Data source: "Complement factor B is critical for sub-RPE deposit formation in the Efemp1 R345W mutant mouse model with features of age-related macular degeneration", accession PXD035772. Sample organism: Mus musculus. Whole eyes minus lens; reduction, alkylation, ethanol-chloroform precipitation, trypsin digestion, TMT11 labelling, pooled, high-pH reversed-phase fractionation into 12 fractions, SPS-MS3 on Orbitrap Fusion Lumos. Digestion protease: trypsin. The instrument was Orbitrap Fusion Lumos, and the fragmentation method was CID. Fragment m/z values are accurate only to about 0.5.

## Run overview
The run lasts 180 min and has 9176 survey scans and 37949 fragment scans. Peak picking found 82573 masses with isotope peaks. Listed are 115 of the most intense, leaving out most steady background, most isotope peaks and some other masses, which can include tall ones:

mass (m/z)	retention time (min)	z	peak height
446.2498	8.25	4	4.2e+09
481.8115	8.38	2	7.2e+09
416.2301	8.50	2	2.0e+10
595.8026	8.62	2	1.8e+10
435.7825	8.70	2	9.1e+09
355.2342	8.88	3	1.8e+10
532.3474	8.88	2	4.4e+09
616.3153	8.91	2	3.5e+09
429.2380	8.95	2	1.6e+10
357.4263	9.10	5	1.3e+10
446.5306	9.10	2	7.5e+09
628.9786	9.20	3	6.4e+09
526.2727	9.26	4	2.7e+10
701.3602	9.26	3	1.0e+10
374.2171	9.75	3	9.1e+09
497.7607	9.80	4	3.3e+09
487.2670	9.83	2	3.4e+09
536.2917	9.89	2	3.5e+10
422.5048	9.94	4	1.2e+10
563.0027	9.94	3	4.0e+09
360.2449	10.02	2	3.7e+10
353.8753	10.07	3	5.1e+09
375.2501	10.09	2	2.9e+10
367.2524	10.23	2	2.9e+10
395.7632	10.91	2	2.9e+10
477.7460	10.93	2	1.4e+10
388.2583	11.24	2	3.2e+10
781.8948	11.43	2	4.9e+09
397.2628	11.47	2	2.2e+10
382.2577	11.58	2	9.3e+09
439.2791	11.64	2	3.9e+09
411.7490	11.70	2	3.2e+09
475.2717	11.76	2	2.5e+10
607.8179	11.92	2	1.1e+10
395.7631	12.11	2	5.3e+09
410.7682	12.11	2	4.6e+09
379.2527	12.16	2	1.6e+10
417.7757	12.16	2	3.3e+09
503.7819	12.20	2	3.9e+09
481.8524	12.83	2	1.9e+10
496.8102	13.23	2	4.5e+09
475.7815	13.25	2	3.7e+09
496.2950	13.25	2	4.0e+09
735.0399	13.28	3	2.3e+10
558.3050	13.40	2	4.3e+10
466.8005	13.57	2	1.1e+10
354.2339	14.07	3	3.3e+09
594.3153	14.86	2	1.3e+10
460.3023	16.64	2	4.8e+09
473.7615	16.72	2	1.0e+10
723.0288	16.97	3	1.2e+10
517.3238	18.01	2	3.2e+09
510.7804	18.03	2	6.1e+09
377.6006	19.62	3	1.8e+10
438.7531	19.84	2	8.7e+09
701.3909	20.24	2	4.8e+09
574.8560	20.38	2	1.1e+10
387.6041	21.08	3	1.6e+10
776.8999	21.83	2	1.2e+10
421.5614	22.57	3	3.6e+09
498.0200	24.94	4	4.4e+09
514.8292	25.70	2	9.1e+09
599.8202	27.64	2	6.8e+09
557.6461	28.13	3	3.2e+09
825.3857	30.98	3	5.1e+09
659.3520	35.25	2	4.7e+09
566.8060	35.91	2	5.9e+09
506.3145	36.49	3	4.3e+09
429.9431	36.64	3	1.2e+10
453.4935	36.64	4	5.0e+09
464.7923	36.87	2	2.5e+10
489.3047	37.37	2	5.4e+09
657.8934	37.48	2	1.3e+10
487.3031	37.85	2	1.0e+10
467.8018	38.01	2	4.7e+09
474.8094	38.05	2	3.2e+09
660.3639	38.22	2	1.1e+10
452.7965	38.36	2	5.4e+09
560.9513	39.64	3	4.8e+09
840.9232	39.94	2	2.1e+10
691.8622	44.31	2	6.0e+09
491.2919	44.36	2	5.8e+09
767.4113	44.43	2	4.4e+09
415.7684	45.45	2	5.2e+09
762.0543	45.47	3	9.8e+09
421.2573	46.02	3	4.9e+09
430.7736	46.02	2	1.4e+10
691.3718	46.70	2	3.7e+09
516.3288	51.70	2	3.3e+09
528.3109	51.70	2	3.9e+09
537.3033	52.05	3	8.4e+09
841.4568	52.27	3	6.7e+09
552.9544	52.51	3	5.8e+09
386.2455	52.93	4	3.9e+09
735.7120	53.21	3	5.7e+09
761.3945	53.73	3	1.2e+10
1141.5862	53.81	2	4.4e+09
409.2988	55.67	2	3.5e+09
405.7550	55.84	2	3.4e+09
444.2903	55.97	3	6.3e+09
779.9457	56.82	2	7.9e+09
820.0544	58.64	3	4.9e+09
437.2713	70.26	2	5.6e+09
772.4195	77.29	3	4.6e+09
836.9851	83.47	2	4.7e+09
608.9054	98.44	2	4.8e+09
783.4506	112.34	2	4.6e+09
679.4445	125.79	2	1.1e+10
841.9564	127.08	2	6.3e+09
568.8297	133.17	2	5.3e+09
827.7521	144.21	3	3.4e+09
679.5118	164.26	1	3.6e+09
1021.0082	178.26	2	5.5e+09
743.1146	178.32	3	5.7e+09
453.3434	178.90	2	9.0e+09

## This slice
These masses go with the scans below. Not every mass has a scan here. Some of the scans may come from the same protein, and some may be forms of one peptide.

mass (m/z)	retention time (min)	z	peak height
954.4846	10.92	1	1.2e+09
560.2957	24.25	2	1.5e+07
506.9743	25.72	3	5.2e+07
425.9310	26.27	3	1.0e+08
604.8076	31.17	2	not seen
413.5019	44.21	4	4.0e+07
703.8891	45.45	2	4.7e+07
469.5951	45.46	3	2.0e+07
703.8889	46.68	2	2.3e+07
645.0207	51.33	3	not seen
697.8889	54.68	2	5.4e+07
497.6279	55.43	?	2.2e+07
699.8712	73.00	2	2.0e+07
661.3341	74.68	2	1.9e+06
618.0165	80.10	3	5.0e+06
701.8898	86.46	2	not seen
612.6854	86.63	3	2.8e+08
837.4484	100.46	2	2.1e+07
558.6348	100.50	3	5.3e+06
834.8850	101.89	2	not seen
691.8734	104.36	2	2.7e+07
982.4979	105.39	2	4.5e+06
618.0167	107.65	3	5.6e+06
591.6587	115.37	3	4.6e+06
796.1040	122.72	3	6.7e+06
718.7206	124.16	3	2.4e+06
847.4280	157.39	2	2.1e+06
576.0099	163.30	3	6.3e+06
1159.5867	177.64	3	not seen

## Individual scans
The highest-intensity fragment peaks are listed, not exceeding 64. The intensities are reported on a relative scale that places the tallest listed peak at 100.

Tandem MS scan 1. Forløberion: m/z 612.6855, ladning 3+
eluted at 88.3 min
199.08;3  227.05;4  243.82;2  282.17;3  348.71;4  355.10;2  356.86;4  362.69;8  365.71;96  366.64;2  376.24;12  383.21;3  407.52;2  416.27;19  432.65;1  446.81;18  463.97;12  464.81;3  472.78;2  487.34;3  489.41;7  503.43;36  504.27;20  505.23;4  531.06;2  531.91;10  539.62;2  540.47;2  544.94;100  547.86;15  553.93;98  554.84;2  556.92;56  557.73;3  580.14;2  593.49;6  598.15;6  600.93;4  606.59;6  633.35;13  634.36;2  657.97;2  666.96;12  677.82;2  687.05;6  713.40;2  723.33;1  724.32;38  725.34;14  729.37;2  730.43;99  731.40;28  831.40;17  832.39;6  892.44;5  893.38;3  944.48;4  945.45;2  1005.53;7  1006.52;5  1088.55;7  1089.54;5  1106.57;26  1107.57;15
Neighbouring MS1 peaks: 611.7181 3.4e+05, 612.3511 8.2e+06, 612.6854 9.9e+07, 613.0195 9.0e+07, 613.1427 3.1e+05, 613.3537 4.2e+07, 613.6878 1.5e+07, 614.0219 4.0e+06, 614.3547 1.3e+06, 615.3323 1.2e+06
Sequences that fit: {"[TMT6plex]-PHPYPALTPEQK[TMT6plex]": "99%"}
Assigned peaks:
376.24 y1
504.27 y2
633.35 y3
730.43 y4
365.71 y4(2+)
831.40 y5
416.27 y5(2+)
944.48 y6
556.92 y8(2+)
687.05 y10(2+)
724.32 b4
362.69 b4(2+)
892.44 b6
446.81 b6(2+)
1005.53 b7
503.43 b7(2+)
1106.57 b8
553.93 b8(2+)
666.96 b10(2+)
487.34 y2-NH3
463.97 y6-H2O(2+)
547.86 y8-H2O(2+)
677.82 y10-H2O(2+)
1088.55 b8-H2O
544.94 b8-H2O(2+)
505.23 y2+i
634.36 y3+i
725.34 b4+i
731.40 y4+i
832.39 y5+i
893.38 b6+i
945.45 y6+i
1006.52 b7+i
1089.54 b8-H2O+i
1107.57 b8+i

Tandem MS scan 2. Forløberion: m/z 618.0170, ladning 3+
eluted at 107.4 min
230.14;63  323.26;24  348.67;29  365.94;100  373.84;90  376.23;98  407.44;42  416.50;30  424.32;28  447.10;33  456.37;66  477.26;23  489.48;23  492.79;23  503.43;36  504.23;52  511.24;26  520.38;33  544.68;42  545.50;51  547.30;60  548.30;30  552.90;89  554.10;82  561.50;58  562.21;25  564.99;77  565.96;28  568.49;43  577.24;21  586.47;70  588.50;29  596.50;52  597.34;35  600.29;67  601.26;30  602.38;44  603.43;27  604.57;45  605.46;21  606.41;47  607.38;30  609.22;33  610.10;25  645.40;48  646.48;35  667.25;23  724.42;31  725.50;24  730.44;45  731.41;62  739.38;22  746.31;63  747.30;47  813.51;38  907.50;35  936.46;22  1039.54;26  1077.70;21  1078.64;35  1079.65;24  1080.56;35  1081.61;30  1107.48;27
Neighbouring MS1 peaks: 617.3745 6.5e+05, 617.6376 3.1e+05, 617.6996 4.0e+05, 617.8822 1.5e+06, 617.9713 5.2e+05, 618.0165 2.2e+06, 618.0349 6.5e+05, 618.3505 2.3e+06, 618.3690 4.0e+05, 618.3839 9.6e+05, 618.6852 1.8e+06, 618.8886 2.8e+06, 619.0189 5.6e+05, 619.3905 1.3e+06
Against scan 1, the neutral mass is about 15.99 Da heavier. The peaks in common include scan 1's b4, b6(2+), b7(2+), y1 and y2. Shifted by that mass, divided by the ion's charge: that scan's y4 to 746.31, y5(2+) to 424.32, y8(2+) to 564.99.
Sequences that fit: {"[TMT6plex]-PHPYPALTP[Oxidation]EQK[TMT6plex]": "60%"}
Assigned peaks:
376.23 y1
504.23 y2
746.31 y4
424.32 y5(2+)
564.99 y8(2+)
724.42 b4
447.10 b6(2+)
503.43 b7(2+)
739.38 b11(2+)

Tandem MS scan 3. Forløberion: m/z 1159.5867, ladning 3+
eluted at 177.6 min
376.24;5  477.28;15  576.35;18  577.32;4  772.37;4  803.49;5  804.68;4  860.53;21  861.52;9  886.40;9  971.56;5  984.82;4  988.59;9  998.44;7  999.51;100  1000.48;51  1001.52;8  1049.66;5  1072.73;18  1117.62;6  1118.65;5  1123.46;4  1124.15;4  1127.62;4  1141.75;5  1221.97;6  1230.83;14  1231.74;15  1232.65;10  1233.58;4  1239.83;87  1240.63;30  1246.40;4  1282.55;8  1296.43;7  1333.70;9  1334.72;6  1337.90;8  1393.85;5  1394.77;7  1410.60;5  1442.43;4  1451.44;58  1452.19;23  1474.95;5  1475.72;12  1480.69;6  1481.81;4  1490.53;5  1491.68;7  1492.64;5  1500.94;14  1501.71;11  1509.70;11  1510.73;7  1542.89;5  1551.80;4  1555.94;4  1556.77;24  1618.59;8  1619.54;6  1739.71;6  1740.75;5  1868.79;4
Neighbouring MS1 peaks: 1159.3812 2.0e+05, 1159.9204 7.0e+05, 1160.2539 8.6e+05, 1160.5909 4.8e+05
Sequences that fit: {"[TMT6plex]-GDELQNIPGEQVTEEQFTDEQGNIVTK[TMT6plex]": "99%"}
Assigned peaks:
376.24 y1
477.28 y2
576.35 y3
803.49 y5
860.53 y6
988.59 y7
1117.62 y8
1232.65 y9
1333.70 y10
1480.69 y11
1239.83 y20(2+)
1296.43 y21(2+)
772.37 b5
886.40 b6
999.51 b7
1282.55 b10
1410.60 b11
1509.70 b12
1739.71 b14
1868.79 b15
1072.73 b17(2+)
1337.90 b22(2+)
1394.77 b23(2+)
1451.44 b24(2+)
1500.94 b25(2+)
1230.83 y20-H2O(2+)
577.32 y3+i
861.52 y6+i
1000.48 b7+i
1118.65 y8+i
1233.58 y9+i
1334.72 y10+i
1481.81 y11+i
1510.73 b12+i
1740.75 b14+i

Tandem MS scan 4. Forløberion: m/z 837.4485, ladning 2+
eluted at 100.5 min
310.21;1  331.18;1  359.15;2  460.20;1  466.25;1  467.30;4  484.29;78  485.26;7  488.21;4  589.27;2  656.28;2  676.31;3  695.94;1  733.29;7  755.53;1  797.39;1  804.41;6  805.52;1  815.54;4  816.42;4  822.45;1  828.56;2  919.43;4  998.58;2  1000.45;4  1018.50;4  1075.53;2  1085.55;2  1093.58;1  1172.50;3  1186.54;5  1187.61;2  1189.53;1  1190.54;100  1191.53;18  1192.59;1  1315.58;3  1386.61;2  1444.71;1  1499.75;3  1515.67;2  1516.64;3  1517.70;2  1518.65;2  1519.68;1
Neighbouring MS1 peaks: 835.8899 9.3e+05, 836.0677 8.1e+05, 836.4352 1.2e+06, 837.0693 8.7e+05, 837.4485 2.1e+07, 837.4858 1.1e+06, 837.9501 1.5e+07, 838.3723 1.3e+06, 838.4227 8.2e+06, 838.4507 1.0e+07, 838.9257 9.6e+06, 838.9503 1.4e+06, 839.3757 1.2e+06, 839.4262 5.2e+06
Sequences that fit: {"[TMT6plex]-EETSGVSVGDPVLR": "99%"}
Assigned peaks:
484.29 y4
656.28 y6
998.58 y10
1085.55 y11
1186.54 y12
1315.58 y13
359.15 b1
488.21 b2
589.27 b3
676.31 b4
733.29 b5
919.43 b7
1018.50 b8
1075.53 b9
1190.54 b10
1386.61 b12
1499.75 b13
466.25 y4-H2O
467.30 y4-NH3
1000.45 b8-H2O
1172.50 b10-H2O
331.18 a1
460.20 a2
804.41 a6
828.56 precursor-H2O(2+)
485.26 y4+i
1187.61 y12+i
1191.53 b10+i

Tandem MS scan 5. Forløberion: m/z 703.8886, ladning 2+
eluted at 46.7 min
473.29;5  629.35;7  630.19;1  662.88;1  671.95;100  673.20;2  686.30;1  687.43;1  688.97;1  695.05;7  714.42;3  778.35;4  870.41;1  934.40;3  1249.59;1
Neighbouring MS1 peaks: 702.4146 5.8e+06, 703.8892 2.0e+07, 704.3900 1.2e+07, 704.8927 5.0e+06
Sequences that fit: {"[TMT6plex]-GNLDM[Oxidation]SAPK[TMT6plex]": "90%"}
Assigned peaks:
473.29 y2
778.35 y5
629.35 b4
934.40 b7
695.05 precursor-H2O(2+)
630.19 b4+i

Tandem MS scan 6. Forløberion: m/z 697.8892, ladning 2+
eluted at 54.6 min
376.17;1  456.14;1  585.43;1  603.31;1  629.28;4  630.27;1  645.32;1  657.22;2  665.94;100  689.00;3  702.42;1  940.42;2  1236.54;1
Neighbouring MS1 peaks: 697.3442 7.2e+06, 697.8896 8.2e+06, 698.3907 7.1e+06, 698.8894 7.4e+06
Sequences that fit: {"[TMT6plex]-GSGM[Oxidation]DVNLK[TMT6plex]": "90%"}
Assigned peaks:
376.17 y1
603.31 y3
689.00 precursor-H2O(2+)

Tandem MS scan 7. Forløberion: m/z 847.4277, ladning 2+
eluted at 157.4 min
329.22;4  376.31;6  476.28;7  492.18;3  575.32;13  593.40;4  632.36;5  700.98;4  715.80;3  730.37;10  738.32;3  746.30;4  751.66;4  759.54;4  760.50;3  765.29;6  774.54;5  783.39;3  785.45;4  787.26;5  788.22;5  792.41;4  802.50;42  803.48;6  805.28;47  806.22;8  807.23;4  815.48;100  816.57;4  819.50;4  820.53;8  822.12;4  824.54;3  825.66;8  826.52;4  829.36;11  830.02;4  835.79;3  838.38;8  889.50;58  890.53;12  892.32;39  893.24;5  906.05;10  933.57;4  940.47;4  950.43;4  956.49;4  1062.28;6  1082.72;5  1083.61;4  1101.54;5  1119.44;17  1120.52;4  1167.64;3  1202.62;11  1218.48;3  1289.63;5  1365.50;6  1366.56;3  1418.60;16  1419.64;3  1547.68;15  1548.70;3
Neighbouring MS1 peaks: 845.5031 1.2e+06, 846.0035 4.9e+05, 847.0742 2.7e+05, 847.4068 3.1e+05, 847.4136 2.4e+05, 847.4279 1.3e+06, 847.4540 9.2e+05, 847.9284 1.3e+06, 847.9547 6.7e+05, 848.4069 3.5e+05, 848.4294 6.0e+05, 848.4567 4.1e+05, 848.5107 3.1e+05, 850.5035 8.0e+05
Sequences that fit: {"[TMT6plex]-VFVGGLSPDTSEEQ": "99%"}
Assigned peaks:
492.18 y4
805.28 y7
892.32 y8
1119.44 y11
1218.48 y12
1365.50 y13
329.22 b1
476.28 b2
575.32 b3
632.36 b4
802.50 b6
889.50 b7
1101.54 b9
1202.62 b10
1289.63 b11
1418.60 b12
1547.68 b13
787.26 y7-H2O
788.22 y7-NH3
785.45 b6-NH3
774.54 a6
838.38 precursor-H2O(2+)
803.48 b6+i
806.22 y7+i
890.53 b7+i
893.24 y8+i
1120.52 y11+i
1366.56 y13+i
1419.64 b12+i
1548.70 b13+i

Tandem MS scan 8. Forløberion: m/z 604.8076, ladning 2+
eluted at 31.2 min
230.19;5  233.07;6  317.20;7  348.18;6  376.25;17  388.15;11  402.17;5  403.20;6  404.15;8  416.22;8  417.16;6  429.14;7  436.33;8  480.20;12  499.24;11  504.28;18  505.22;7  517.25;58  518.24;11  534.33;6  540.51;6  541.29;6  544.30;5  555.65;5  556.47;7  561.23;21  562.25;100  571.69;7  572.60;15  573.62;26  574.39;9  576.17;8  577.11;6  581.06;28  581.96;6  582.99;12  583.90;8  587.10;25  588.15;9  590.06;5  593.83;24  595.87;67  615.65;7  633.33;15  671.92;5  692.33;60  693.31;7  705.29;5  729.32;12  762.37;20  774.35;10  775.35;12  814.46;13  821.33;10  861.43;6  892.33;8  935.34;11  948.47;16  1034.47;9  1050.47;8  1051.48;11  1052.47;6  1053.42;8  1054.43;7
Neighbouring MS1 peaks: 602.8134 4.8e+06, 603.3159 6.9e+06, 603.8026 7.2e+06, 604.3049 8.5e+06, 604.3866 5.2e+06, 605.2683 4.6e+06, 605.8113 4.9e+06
Sequences that fit: {"[TMT6plex]-SYPDENVR": "99%"}
Assigned peaks:
388.15 y3
517.25 y4
729.32 y6
892.33 y7
317.20 b1
480.20 b2
692.33 b4
821.33 b5
935.34 b6
1034.47 b7
499.24 y4-H2O
595.87 precursor-H2O(2+)
518.24 y4+i
693.31 b4+i

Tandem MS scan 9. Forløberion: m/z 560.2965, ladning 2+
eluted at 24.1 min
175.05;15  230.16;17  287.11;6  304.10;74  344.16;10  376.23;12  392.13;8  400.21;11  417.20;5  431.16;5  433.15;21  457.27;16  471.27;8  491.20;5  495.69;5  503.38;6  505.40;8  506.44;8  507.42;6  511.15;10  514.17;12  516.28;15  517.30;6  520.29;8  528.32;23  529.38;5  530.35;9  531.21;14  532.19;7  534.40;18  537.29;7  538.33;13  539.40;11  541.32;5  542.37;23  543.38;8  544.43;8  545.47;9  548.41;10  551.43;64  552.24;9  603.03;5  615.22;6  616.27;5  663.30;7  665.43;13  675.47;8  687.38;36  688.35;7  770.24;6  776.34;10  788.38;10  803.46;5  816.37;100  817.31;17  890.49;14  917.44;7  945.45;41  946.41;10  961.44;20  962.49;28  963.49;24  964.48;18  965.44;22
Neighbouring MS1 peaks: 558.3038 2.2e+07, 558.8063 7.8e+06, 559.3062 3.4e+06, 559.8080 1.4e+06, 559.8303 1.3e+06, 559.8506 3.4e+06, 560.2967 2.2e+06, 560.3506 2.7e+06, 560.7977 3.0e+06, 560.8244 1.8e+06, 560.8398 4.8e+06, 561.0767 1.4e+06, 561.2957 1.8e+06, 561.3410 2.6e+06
Sequences that fit: {"[TMT6plex]-NLTEEER": "65%"}
Assigned peaks:
175.05 y1
304.10 y2
433.15 y3
663.30 y5
776.34 y6
344.16 b1
457.27 b2
687.38 b4
816.37 b5
945.45 b6
287.11 y2-NH3
541.32 b3-NH3
530.35 a3
788.38 a5
917.44 a6
551.43 precursor-H2O(2+)
688.35 b4+i
817.31 b5+i
946.41 b6+i

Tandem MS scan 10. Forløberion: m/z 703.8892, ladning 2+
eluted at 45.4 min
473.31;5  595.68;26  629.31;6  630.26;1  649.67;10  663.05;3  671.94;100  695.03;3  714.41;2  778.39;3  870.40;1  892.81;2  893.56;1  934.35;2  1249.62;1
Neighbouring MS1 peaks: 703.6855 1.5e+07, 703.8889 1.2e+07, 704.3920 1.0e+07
Same precursor as scan 5. The peaks in common include scan 5's b4, b7, y2 and y5.
Sequences that fit: {"[TMT6plex]-GNLDM[Oxidation]SAPK[TMT6plex]": "90%"}
Assigned peaks:
473.31 y2
778.39 y5
629.31 b4
934.35 b7
695.03 precursor-H2O(2+)
630.26 b4+i

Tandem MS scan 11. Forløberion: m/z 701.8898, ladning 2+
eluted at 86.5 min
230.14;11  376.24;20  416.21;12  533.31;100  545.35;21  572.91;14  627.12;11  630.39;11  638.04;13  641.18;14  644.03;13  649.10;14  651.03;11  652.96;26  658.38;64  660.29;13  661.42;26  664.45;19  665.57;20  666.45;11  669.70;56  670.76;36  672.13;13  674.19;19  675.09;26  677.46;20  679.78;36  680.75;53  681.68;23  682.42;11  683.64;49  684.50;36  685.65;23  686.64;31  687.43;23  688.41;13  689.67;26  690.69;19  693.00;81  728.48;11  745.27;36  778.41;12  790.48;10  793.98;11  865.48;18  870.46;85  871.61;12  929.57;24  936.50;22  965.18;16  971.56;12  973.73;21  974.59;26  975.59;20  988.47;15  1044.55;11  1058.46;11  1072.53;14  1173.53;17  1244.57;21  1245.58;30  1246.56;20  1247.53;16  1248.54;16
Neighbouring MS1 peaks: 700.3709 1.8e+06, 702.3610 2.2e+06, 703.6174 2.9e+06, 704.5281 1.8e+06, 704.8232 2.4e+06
Sequences that fit: {"[TMT6plex]-TTLLPDSSPSR": "98%"}
Assigned peaks:
533.31 y5
745.27 y7
971.56 y9
1072.53 y10
545.35 b3
658.38 b4
870.46 b6
1044.55 b8
630.39 a4
693.00 precursor-H2O(2+)
871.61 b6+i

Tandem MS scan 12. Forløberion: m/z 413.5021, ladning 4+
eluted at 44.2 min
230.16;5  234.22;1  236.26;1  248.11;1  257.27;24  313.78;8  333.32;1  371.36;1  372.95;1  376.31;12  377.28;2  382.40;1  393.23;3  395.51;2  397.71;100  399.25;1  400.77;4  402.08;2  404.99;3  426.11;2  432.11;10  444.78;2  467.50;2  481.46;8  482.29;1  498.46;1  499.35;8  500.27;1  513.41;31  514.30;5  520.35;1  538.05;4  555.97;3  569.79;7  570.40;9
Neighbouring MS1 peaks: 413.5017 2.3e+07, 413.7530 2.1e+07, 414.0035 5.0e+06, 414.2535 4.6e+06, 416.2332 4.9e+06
Sequences that fit: {"[TMT6plex]-RILM[Oxidation]EHIHK[TMT6plex]": "99%"}
Assigned peaks:
376.31 y1
257.27 y2(2+)
313.78 y3(2+)
499.35 b2
444.78 b5(2+)
569.79 b7(2+)
481.46 b2-H2O
513.41 y2 or b6(2+)
377.28 y1+i
482.29 b2-H2O+i
500.27 b2+i

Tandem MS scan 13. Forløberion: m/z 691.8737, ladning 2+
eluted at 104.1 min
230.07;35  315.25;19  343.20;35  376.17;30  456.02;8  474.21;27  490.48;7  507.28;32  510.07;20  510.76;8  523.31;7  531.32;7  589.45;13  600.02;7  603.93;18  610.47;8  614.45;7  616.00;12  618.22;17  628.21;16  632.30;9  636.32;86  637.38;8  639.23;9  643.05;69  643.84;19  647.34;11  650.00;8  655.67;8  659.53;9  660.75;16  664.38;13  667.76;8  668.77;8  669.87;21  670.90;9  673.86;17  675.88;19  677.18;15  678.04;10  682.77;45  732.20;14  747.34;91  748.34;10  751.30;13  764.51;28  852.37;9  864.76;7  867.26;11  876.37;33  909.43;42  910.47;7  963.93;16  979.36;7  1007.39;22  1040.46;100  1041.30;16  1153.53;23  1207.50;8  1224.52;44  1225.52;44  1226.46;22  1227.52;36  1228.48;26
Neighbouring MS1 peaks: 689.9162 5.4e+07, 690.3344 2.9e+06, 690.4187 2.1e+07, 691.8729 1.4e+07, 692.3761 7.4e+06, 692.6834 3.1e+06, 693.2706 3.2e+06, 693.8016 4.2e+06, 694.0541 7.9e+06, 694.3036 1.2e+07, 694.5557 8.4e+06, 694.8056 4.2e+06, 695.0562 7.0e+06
Sequences that fit: {"[TMT6plex]-IMGTDEMK[TMT6plex]": "99%"}
Assigned peaks:
507.28 y2
636.32 y3
751.30 y4
852.37 y5
909.43 y6
1040.46 y7
343.20 b1
474.21 b2
531.32 b3
632.30 b4
747.34 b5
876.37 b6
1007.39 b7
614.45 b4-H2O
315.25 a1
979.36 a7
376.17 y1 or y4(2+)
682.77 precursor-H2O(2+)
637.38 y3+i
748.34 b5+i
910.47 y6+i
1041.30 y7+i

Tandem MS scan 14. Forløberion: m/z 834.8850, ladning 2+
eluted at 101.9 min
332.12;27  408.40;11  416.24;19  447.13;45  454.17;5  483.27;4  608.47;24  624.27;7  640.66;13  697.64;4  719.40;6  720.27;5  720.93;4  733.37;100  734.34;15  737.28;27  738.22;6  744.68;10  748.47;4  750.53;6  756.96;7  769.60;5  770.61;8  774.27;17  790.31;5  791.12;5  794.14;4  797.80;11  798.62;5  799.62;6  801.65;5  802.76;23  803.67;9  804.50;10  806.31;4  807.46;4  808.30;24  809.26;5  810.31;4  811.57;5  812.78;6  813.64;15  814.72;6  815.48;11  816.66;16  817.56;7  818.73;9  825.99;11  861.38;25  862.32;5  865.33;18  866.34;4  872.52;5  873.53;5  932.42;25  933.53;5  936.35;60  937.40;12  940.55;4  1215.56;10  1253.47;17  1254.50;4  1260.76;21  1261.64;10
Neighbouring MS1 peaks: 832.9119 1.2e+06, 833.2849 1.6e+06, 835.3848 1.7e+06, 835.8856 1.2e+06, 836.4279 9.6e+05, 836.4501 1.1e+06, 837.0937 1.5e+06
Sequences that fit: no reliable match

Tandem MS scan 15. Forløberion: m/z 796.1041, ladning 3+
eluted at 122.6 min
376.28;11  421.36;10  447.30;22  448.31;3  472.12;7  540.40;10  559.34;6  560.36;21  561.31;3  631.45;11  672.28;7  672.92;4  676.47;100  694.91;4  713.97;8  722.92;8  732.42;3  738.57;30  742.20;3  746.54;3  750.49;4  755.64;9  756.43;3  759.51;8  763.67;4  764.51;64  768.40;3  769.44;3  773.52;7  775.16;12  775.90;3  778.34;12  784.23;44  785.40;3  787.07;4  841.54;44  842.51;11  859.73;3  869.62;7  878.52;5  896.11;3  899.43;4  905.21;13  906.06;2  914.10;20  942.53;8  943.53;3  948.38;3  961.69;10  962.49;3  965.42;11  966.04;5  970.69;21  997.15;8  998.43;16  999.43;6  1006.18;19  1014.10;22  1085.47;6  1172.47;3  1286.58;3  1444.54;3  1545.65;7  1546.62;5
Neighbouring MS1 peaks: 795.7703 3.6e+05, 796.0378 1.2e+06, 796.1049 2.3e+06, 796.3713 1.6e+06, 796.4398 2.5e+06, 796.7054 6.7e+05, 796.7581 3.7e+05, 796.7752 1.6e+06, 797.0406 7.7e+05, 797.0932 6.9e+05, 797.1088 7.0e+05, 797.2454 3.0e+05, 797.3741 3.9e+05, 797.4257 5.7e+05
Sequences that fit: {"[TMT6plex]-NGASPNEVSSNGTTPLAIAK[TMT6plex]": "99%"}
Assigned peaks:
376.28 y1
447.30 y2
560.36 y3
631.45 y4
841.54 y6
421.36 y6(2+)
942.53 y7
694.91 y12(2+)
559.34 b4
899.43 b7
998.43 b8
1085.47 b9
1172.47 b10
1286.58 b11
672.28 b12(2+)
1444.54 b13
722.92 b13(2+)
1545.65 b14
773.52 b14(2+)
878.52 b16(2+)
914.10 b17(2+)
970.69 b18(2+)
1006.18 b19(2+)
713.97 b13-H2O(2+)
764.51 b14-H2O(2+)
961.69 b18-H2O(2+)
997.15 b19-H2O(2+)
448.31 y2+i
561.31 y3+i
842.51 y6+i
943.53 y7+i
999.43 b8+i
1546.62 b14+i

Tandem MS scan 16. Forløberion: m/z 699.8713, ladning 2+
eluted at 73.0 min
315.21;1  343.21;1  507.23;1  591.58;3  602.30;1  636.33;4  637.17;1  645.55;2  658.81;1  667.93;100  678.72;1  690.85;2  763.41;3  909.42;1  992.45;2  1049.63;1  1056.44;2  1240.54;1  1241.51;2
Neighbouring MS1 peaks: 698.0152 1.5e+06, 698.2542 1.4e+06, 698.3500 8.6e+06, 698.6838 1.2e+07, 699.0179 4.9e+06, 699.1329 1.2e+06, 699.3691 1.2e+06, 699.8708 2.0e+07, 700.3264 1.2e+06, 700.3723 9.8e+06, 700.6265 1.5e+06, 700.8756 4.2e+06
Relative to scan 13, this peptide measures about 16.00 Da heavier. The peaks in common include scan 13's b1 and y3. Moved by the same mass: that scan's b5 to 763.41.
Sequences that fit: {"[TMT6plex]-IM[Oxidation]GTDEMK[TMT6plex]": "90%"}
Assigned peaks:
636.33 y3
343.21 b1
763.41 b5
315.21 a1
637.17 y3+i

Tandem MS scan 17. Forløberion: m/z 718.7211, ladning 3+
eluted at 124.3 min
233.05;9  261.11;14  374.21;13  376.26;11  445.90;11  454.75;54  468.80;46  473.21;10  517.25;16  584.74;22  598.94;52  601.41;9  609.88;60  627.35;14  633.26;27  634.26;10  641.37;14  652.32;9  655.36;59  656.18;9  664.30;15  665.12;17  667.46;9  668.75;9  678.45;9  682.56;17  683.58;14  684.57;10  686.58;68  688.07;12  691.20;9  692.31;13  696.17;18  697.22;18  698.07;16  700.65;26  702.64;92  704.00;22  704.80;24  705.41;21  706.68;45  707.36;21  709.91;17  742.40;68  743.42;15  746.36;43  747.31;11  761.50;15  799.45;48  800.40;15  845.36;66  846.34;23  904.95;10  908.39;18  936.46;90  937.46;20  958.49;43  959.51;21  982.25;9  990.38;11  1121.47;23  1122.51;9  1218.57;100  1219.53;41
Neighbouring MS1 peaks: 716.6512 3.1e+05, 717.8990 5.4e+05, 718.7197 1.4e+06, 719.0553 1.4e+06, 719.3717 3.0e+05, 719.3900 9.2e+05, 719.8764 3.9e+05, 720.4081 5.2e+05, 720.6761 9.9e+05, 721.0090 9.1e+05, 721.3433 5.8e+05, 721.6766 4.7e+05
Sequences that fit: {"[TMT6plex]-VQGIDGHPYIVLNNTER": "99%"}
Assigned peaks:
633.26 y5
746.36 y6
845.36 y7
958.49 y8
1121.47 y9
1218.57 y10
609.88 y10(2+)
678.45 y11(2+)
706.68 y12(2+)
627.35 b4
742.40 b5
799.45 b6
936.46 b7
468.80 b7(2+)
517.25 b8(2+)
598.94 b9(2+)
655.36 b10(2+)
704.80 b11(2+)
761.50 b12(2+)
990.38 b16(2+)
634.26 y5+i
743.42 b5+i
747.31 y6+i
800.40 b6+i
846.34 y7+i
937.46 b7+i
959.51 y8+i
1122.51 y9+i
1219.53 y10+i

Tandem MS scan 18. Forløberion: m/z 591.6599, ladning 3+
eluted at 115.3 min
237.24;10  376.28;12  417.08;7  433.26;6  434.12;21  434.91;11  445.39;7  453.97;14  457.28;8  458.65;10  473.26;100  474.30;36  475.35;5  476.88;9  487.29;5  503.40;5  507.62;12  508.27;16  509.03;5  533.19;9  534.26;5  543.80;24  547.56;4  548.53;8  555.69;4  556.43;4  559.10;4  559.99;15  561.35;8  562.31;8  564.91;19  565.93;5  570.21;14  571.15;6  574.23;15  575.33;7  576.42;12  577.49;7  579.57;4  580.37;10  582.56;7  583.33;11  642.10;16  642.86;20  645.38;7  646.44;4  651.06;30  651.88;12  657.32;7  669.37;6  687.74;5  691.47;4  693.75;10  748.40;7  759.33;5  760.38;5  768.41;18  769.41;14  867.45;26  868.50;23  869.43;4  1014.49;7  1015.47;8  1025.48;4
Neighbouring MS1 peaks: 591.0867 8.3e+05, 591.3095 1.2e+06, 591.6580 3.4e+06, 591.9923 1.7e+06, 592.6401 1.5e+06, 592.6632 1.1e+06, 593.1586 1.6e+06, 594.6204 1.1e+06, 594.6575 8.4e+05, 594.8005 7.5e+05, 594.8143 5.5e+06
Sequences that fit: {"[TMT6plex]-NLPDVVM[Oxidation]NGDPK[TMT6plex]": "99%"}
Assigned peaks:
376.28 y1
473.26 y2
237.24 y2(2+)
645.38 y4
759.33 y5
453.97 y6(2+)
503.40 y7(2+)
457.28 b2
669.37 b4
768.41 b5
867.45 b6
434.12 b6(2+)
1014.49 b7
508.27 b7(2+)
564.91 b8(2+)
651.06 b10(2+)
570.21 y3-H2O
543.80 y8-H2O(2+)
474.30 y2+i
571.15 y3-H2O+i

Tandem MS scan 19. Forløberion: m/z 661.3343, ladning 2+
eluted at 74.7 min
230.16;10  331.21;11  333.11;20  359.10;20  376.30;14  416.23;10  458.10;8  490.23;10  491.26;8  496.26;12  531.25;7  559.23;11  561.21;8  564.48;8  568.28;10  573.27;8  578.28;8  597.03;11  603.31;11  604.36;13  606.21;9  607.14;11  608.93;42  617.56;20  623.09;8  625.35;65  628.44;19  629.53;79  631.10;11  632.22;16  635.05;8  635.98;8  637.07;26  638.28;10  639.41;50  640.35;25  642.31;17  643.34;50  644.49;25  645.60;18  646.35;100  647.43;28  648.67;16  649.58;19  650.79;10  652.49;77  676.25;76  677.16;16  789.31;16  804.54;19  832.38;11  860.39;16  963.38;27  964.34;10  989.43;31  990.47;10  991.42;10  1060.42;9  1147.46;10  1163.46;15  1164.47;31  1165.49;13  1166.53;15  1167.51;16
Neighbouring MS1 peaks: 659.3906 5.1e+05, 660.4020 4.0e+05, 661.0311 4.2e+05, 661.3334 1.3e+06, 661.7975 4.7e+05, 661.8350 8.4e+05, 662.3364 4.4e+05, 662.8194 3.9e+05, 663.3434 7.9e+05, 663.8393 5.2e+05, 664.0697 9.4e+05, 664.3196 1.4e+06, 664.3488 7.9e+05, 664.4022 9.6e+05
Sequences that fit: {"[TMT6plex]-EMADIAEASR": "99%"}
Assigned peaks:
333.11 y3
646.35 y6
832.38 y8
963.38 y9
359.10 b1
490.23 b2
561.21 b3
676.25 b4
789.31 b5
860.39 b6
989.43 b7
1060.42 b8
1147.46 b9
331.21 a1
652.49 precursor-H2O(2+)
647.43 y6+i
677.16 b4+i
964.34 y9+i
990.47 b7+i

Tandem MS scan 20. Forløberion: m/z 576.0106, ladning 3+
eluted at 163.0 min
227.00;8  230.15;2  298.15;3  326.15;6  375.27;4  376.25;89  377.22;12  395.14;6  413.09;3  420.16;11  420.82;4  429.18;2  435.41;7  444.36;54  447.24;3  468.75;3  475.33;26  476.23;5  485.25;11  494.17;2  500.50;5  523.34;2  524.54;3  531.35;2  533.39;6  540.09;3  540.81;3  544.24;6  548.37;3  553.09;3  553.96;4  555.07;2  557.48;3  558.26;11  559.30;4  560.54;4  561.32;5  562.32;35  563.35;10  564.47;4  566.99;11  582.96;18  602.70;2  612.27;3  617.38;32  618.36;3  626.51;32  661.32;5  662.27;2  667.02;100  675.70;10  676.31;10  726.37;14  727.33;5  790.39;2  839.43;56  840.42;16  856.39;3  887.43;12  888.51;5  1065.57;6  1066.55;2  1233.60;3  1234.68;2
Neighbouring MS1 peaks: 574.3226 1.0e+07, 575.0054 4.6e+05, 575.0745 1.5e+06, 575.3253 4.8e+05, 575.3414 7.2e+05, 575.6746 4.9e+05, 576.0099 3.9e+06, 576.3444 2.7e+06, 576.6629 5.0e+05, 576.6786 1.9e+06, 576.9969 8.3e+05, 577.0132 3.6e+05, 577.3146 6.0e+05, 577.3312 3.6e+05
Sequences that fit: {"[TMT6plex]-GPDINLPEVSVK[TMT6plex]": "99%"}
Assigned peaks:
376.25 y1
475.33 y2
562.32 y3
661.32 y4
790.39 y5
887.43 y6
444.36 y6(2+)
558.26 y8(2+)
612.27 b4
726.37 b5
839.43 b6
420.16 b6(2+)
468.75 b7(2+)
1065.57 b8
533.39 b8(2+)
582.96 b9(2+)
626.51 b10(2+)
676.31 b11(2+)
544.24 y3-H2O
1233.60 b10-H2O
617.38 b10-H2O(2+)
667.02 b11-H2O(2+)
377.22 y1+i
476.23 y2+i
563.35 y3+i
662.27 y4+i
727.33 b5+i
840.42 b6+i
888.51 y6+i
1066.55 b8+i
1234.68 b10-H2O+i

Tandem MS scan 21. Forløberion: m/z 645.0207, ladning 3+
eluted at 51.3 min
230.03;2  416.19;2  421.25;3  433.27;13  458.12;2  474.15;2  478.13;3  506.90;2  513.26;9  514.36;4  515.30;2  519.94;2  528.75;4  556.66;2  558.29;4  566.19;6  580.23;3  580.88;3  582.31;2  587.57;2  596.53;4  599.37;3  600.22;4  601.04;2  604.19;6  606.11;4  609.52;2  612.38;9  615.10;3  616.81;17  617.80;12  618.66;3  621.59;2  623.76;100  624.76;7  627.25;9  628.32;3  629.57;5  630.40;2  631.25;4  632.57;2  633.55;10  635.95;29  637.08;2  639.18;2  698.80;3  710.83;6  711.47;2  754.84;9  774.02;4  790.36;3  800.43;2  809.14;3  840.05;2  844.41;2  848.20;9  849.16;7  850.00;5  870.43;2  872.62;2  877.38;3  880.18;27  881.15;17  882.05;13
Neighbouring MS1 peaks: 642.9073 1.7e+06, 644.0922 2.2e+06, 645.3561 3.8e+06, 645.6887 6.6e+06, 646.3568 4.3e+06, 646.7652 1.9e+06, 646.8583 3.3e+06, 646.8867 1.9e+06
Sequences that fit: {"[TMT6plex]-RTALVANTSNM[Dioxidation]PVAAR": "90%"}
Assigned peaks:
416.19 y4
513.26 y5
790.36 y7
877.38 y8
558.29 b3
710.83 b11(2+)
880.18 b15(2+)
623.76 y12-NH3(2+)
514.36 y5+i

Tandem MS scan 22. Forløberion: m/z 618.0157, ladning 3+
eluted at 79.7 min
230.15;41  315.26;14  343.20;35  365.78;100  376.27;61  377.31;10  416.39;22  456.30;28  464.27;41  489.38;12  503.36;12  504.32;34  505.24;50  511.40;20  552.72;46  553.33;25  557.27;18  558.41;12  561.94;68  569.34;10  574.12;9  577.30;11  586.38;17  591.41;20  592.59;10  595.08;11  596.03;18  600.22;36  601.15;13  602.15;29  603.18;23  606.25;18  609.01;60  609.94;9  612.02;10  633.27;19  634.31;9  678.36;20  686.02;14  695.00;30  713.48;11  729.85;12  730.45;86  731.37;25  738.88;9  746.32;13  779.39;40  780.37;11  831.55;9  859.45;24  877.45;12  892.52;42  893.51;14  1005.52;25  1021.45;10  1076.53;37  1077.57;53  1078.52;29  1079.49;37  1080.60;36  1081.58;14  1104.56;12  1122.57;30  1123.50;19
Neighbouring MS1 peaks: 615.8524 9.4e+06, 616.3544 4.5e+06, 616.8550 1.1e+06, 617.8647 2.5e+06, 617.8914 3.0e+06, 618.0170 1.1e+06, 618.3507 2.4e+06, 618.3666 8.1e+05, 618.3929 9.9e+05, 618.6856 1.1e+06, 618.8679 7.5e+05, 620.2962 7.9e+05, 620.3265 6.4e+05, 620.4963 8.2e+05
Sequences that fit: {"[TMT6plex]-SYPYPALTPEQK[TMT6plex]": "55%", "[TMT6plex]-PHP[Oxidation]YPALTPEQK[TMT6plex]": "15%"}
Assigned peaks, taking the likeliest candidate:
376.27 y1
504.32 y2
633.27 y3
730.45 y4
365.78 y4(2+)
831.55 y5
416.39 y5(2+)
557.27 y8(2+)
577.30 b3
1021.45 b7
511.40 b7(2+)
1122.57 b8
561.94 b8(2+)
738.88 b11(2+)
713.48 y4-NH3
1104.56 b8-H2O
612.02 precursor-H2O(3+)
377.31 y1+i
634.31 y3+i
731.37 y4+i
1123.50 b8+i

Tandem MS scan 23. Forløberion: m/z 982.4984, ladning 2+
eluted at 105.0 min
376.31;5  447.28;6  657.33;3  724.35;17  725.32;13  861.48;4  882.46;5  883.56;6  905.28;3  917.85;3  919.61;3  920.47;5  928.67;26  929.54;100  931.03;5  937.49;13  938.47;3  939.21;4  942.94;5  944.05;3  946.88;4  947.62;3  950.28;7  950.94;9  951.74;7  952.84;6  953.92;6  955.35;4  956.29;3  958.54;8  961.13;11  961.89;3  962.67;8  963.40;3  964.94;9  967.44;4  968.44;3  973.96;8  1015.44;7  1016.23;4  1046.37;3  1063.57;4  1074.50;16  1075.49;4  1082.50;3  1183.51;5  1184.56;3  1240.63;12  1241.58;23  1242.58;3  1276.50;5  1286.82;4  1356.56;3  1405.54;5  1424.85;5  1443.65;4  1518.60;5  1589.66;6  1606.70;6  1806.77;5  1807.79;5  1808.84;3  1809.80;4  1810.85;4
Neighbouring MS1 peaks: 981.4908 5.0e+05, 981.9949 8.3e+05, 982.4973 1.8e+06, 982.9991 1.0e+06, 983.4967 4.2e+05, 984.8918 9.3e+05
Sequences that fit: {"[TMT6plex]-EYSDGTYTEEIAK[TMT6plex]": "75%"}
Assigned peaks:
376.31 y1
447.28 y2
919.61 y6
1082.50 y7
1183.51 y8
1240.63 y9
724.35 b4
882.46 b6
1184.56 y8+i

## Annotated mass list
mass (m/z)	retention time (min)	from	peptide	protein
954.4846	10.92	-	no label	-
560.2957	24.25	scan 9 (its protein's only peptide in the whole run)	[TMT6plex]-NLTEEER (uncertain)	Mfap1a, if the peptide is right (rests on one peptide)
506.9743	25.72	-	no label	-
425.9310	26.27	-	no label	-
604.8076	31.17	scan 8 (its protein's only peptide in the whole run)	[TMT6plex]-SYPDENVR	Expressed sequence AI182371 (A2AS37) (rests on one peptide)
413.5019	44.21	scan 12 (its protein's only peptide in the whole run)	[TMT6plex]-RILM[Oxidation]EHIHK[TMT6plex]	Rpl19 (rests on one peptide)
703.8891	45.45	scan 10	[TMT6plex]-GNLDM[Oxidation]SAPK[TMT6plex]	Ahnak
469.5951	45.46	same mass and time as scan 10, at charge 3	[TMT6plex]-GNLDM[Oxidation]SAPK[TMT6plex]	Ahnak
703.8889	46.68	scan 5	[TMT6plex]-GNLDM[Oxidation]SAPK[TMT6plex]	Ahnak
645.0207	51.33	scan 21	[TMT6plex]-RTALVANTSNM[Dioxidation]PVAAR	Atp6v1a
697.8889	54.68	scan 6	[TMT6plex]-GSGM[Oxidation]DVNLK[TMT6plex]	Ahnak
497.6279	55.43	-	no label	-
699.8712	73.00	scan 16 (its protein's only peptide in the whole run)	[TMT6plex]-IM[Oxidation]GTDEMK[TMT6plex]	Anxa8 (rests on one peptide)
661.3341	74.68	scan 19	[TMT6plex]-EMADIAEASR	Cgnl1
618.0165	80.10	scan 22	[TMT6plex]-SYPYPALTPEQK[TMT6plex] (uncertain)	-
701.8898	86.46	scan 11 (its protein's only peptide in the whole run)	[TMT6plex]-TTLLPDSSPSR	Nhsl1 (rests on one peptide)
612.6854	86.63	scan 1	[TMT6plex]-PHPYPALTPEQK[TMT6plex]	Aldoa
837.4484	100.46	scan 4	[TMT6plex]-EETSGVSVGDPVLR	Atp6v1a
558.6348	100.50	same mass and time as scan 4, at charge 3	[TMT6plex]-EETSGVSVGDPVLR	Atp6v1a
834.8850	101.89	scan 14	no label	-
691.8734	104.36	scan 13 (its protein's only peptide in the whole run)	[TMT6plex]-IMGTDEMK[TMT6plex]	Anxa8 (rests on one peptide)
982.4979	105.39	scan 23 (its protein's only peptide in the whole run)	[TMT6plex]-EYSDGTYTEEIAK[TMT6plex] (uncertain)	Heph, if the peptide is right (rests on one peptide)
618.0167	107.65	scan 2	[TMT6plex]-PHPYPALTP[Oxidation]EQK[TMT6plex] (uncertain)	Aldoa, if the peptide is right
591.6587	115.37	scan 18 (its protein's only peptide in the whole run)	[TMT6plex]-NLPDVVM[Oxidation]NGDPK[TMT6plex]	Nfs1 (rests on one peptide)
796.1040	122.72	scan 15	[TMT6plex]-NGASPNEVSSNGTTPLAIAK[TMT6plex]	Ank1
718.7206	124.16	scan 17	[TMT6plex]-VQGIDGHPYIVLNNTER	Cgnl1
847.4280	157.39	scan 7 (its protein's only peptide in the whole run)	[TMT6plex]-VFVGGLSPDTSEEQ	Hnrnpdl (rests on one peptide)
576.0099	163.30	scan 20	[TMT6plex]-GPDINLPEVSVK[TMT6plex]	Ahnak
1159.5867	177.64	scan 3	[TMT6plex]-GDELQNIPGEQVTEEQFTDEQGNIVTK[TMT6plex]	Ank1

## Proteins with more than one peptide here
- Scans 3 and 15: 2 peptides of Ankyrin-1 (Ank1, Q02357). These scans cover residues 752-771 and 1781-1807 of its 1862 residues.
- Scans 4 and 21: 2 peptides of V-type proton ATPase catalytic subunit A (Atp6v1a, P50516). These scans cover residues 68-81 and 308-323 of its 617 residues.
- Scans 5, 6, 10 and 20: 3 peptides of AHNAK nucleoprotein (Ahnak, E9Q616). These scans cover residues 683-694, 1082-1090 and 5215-5223 of its 5656 residues.
- Scans 17 and 19: 2 peptides of Cingulin-like protein 1 (Cgnl1, Q6AW69). These scans cover residues 46-62 and 952-961 of its 1297 residues.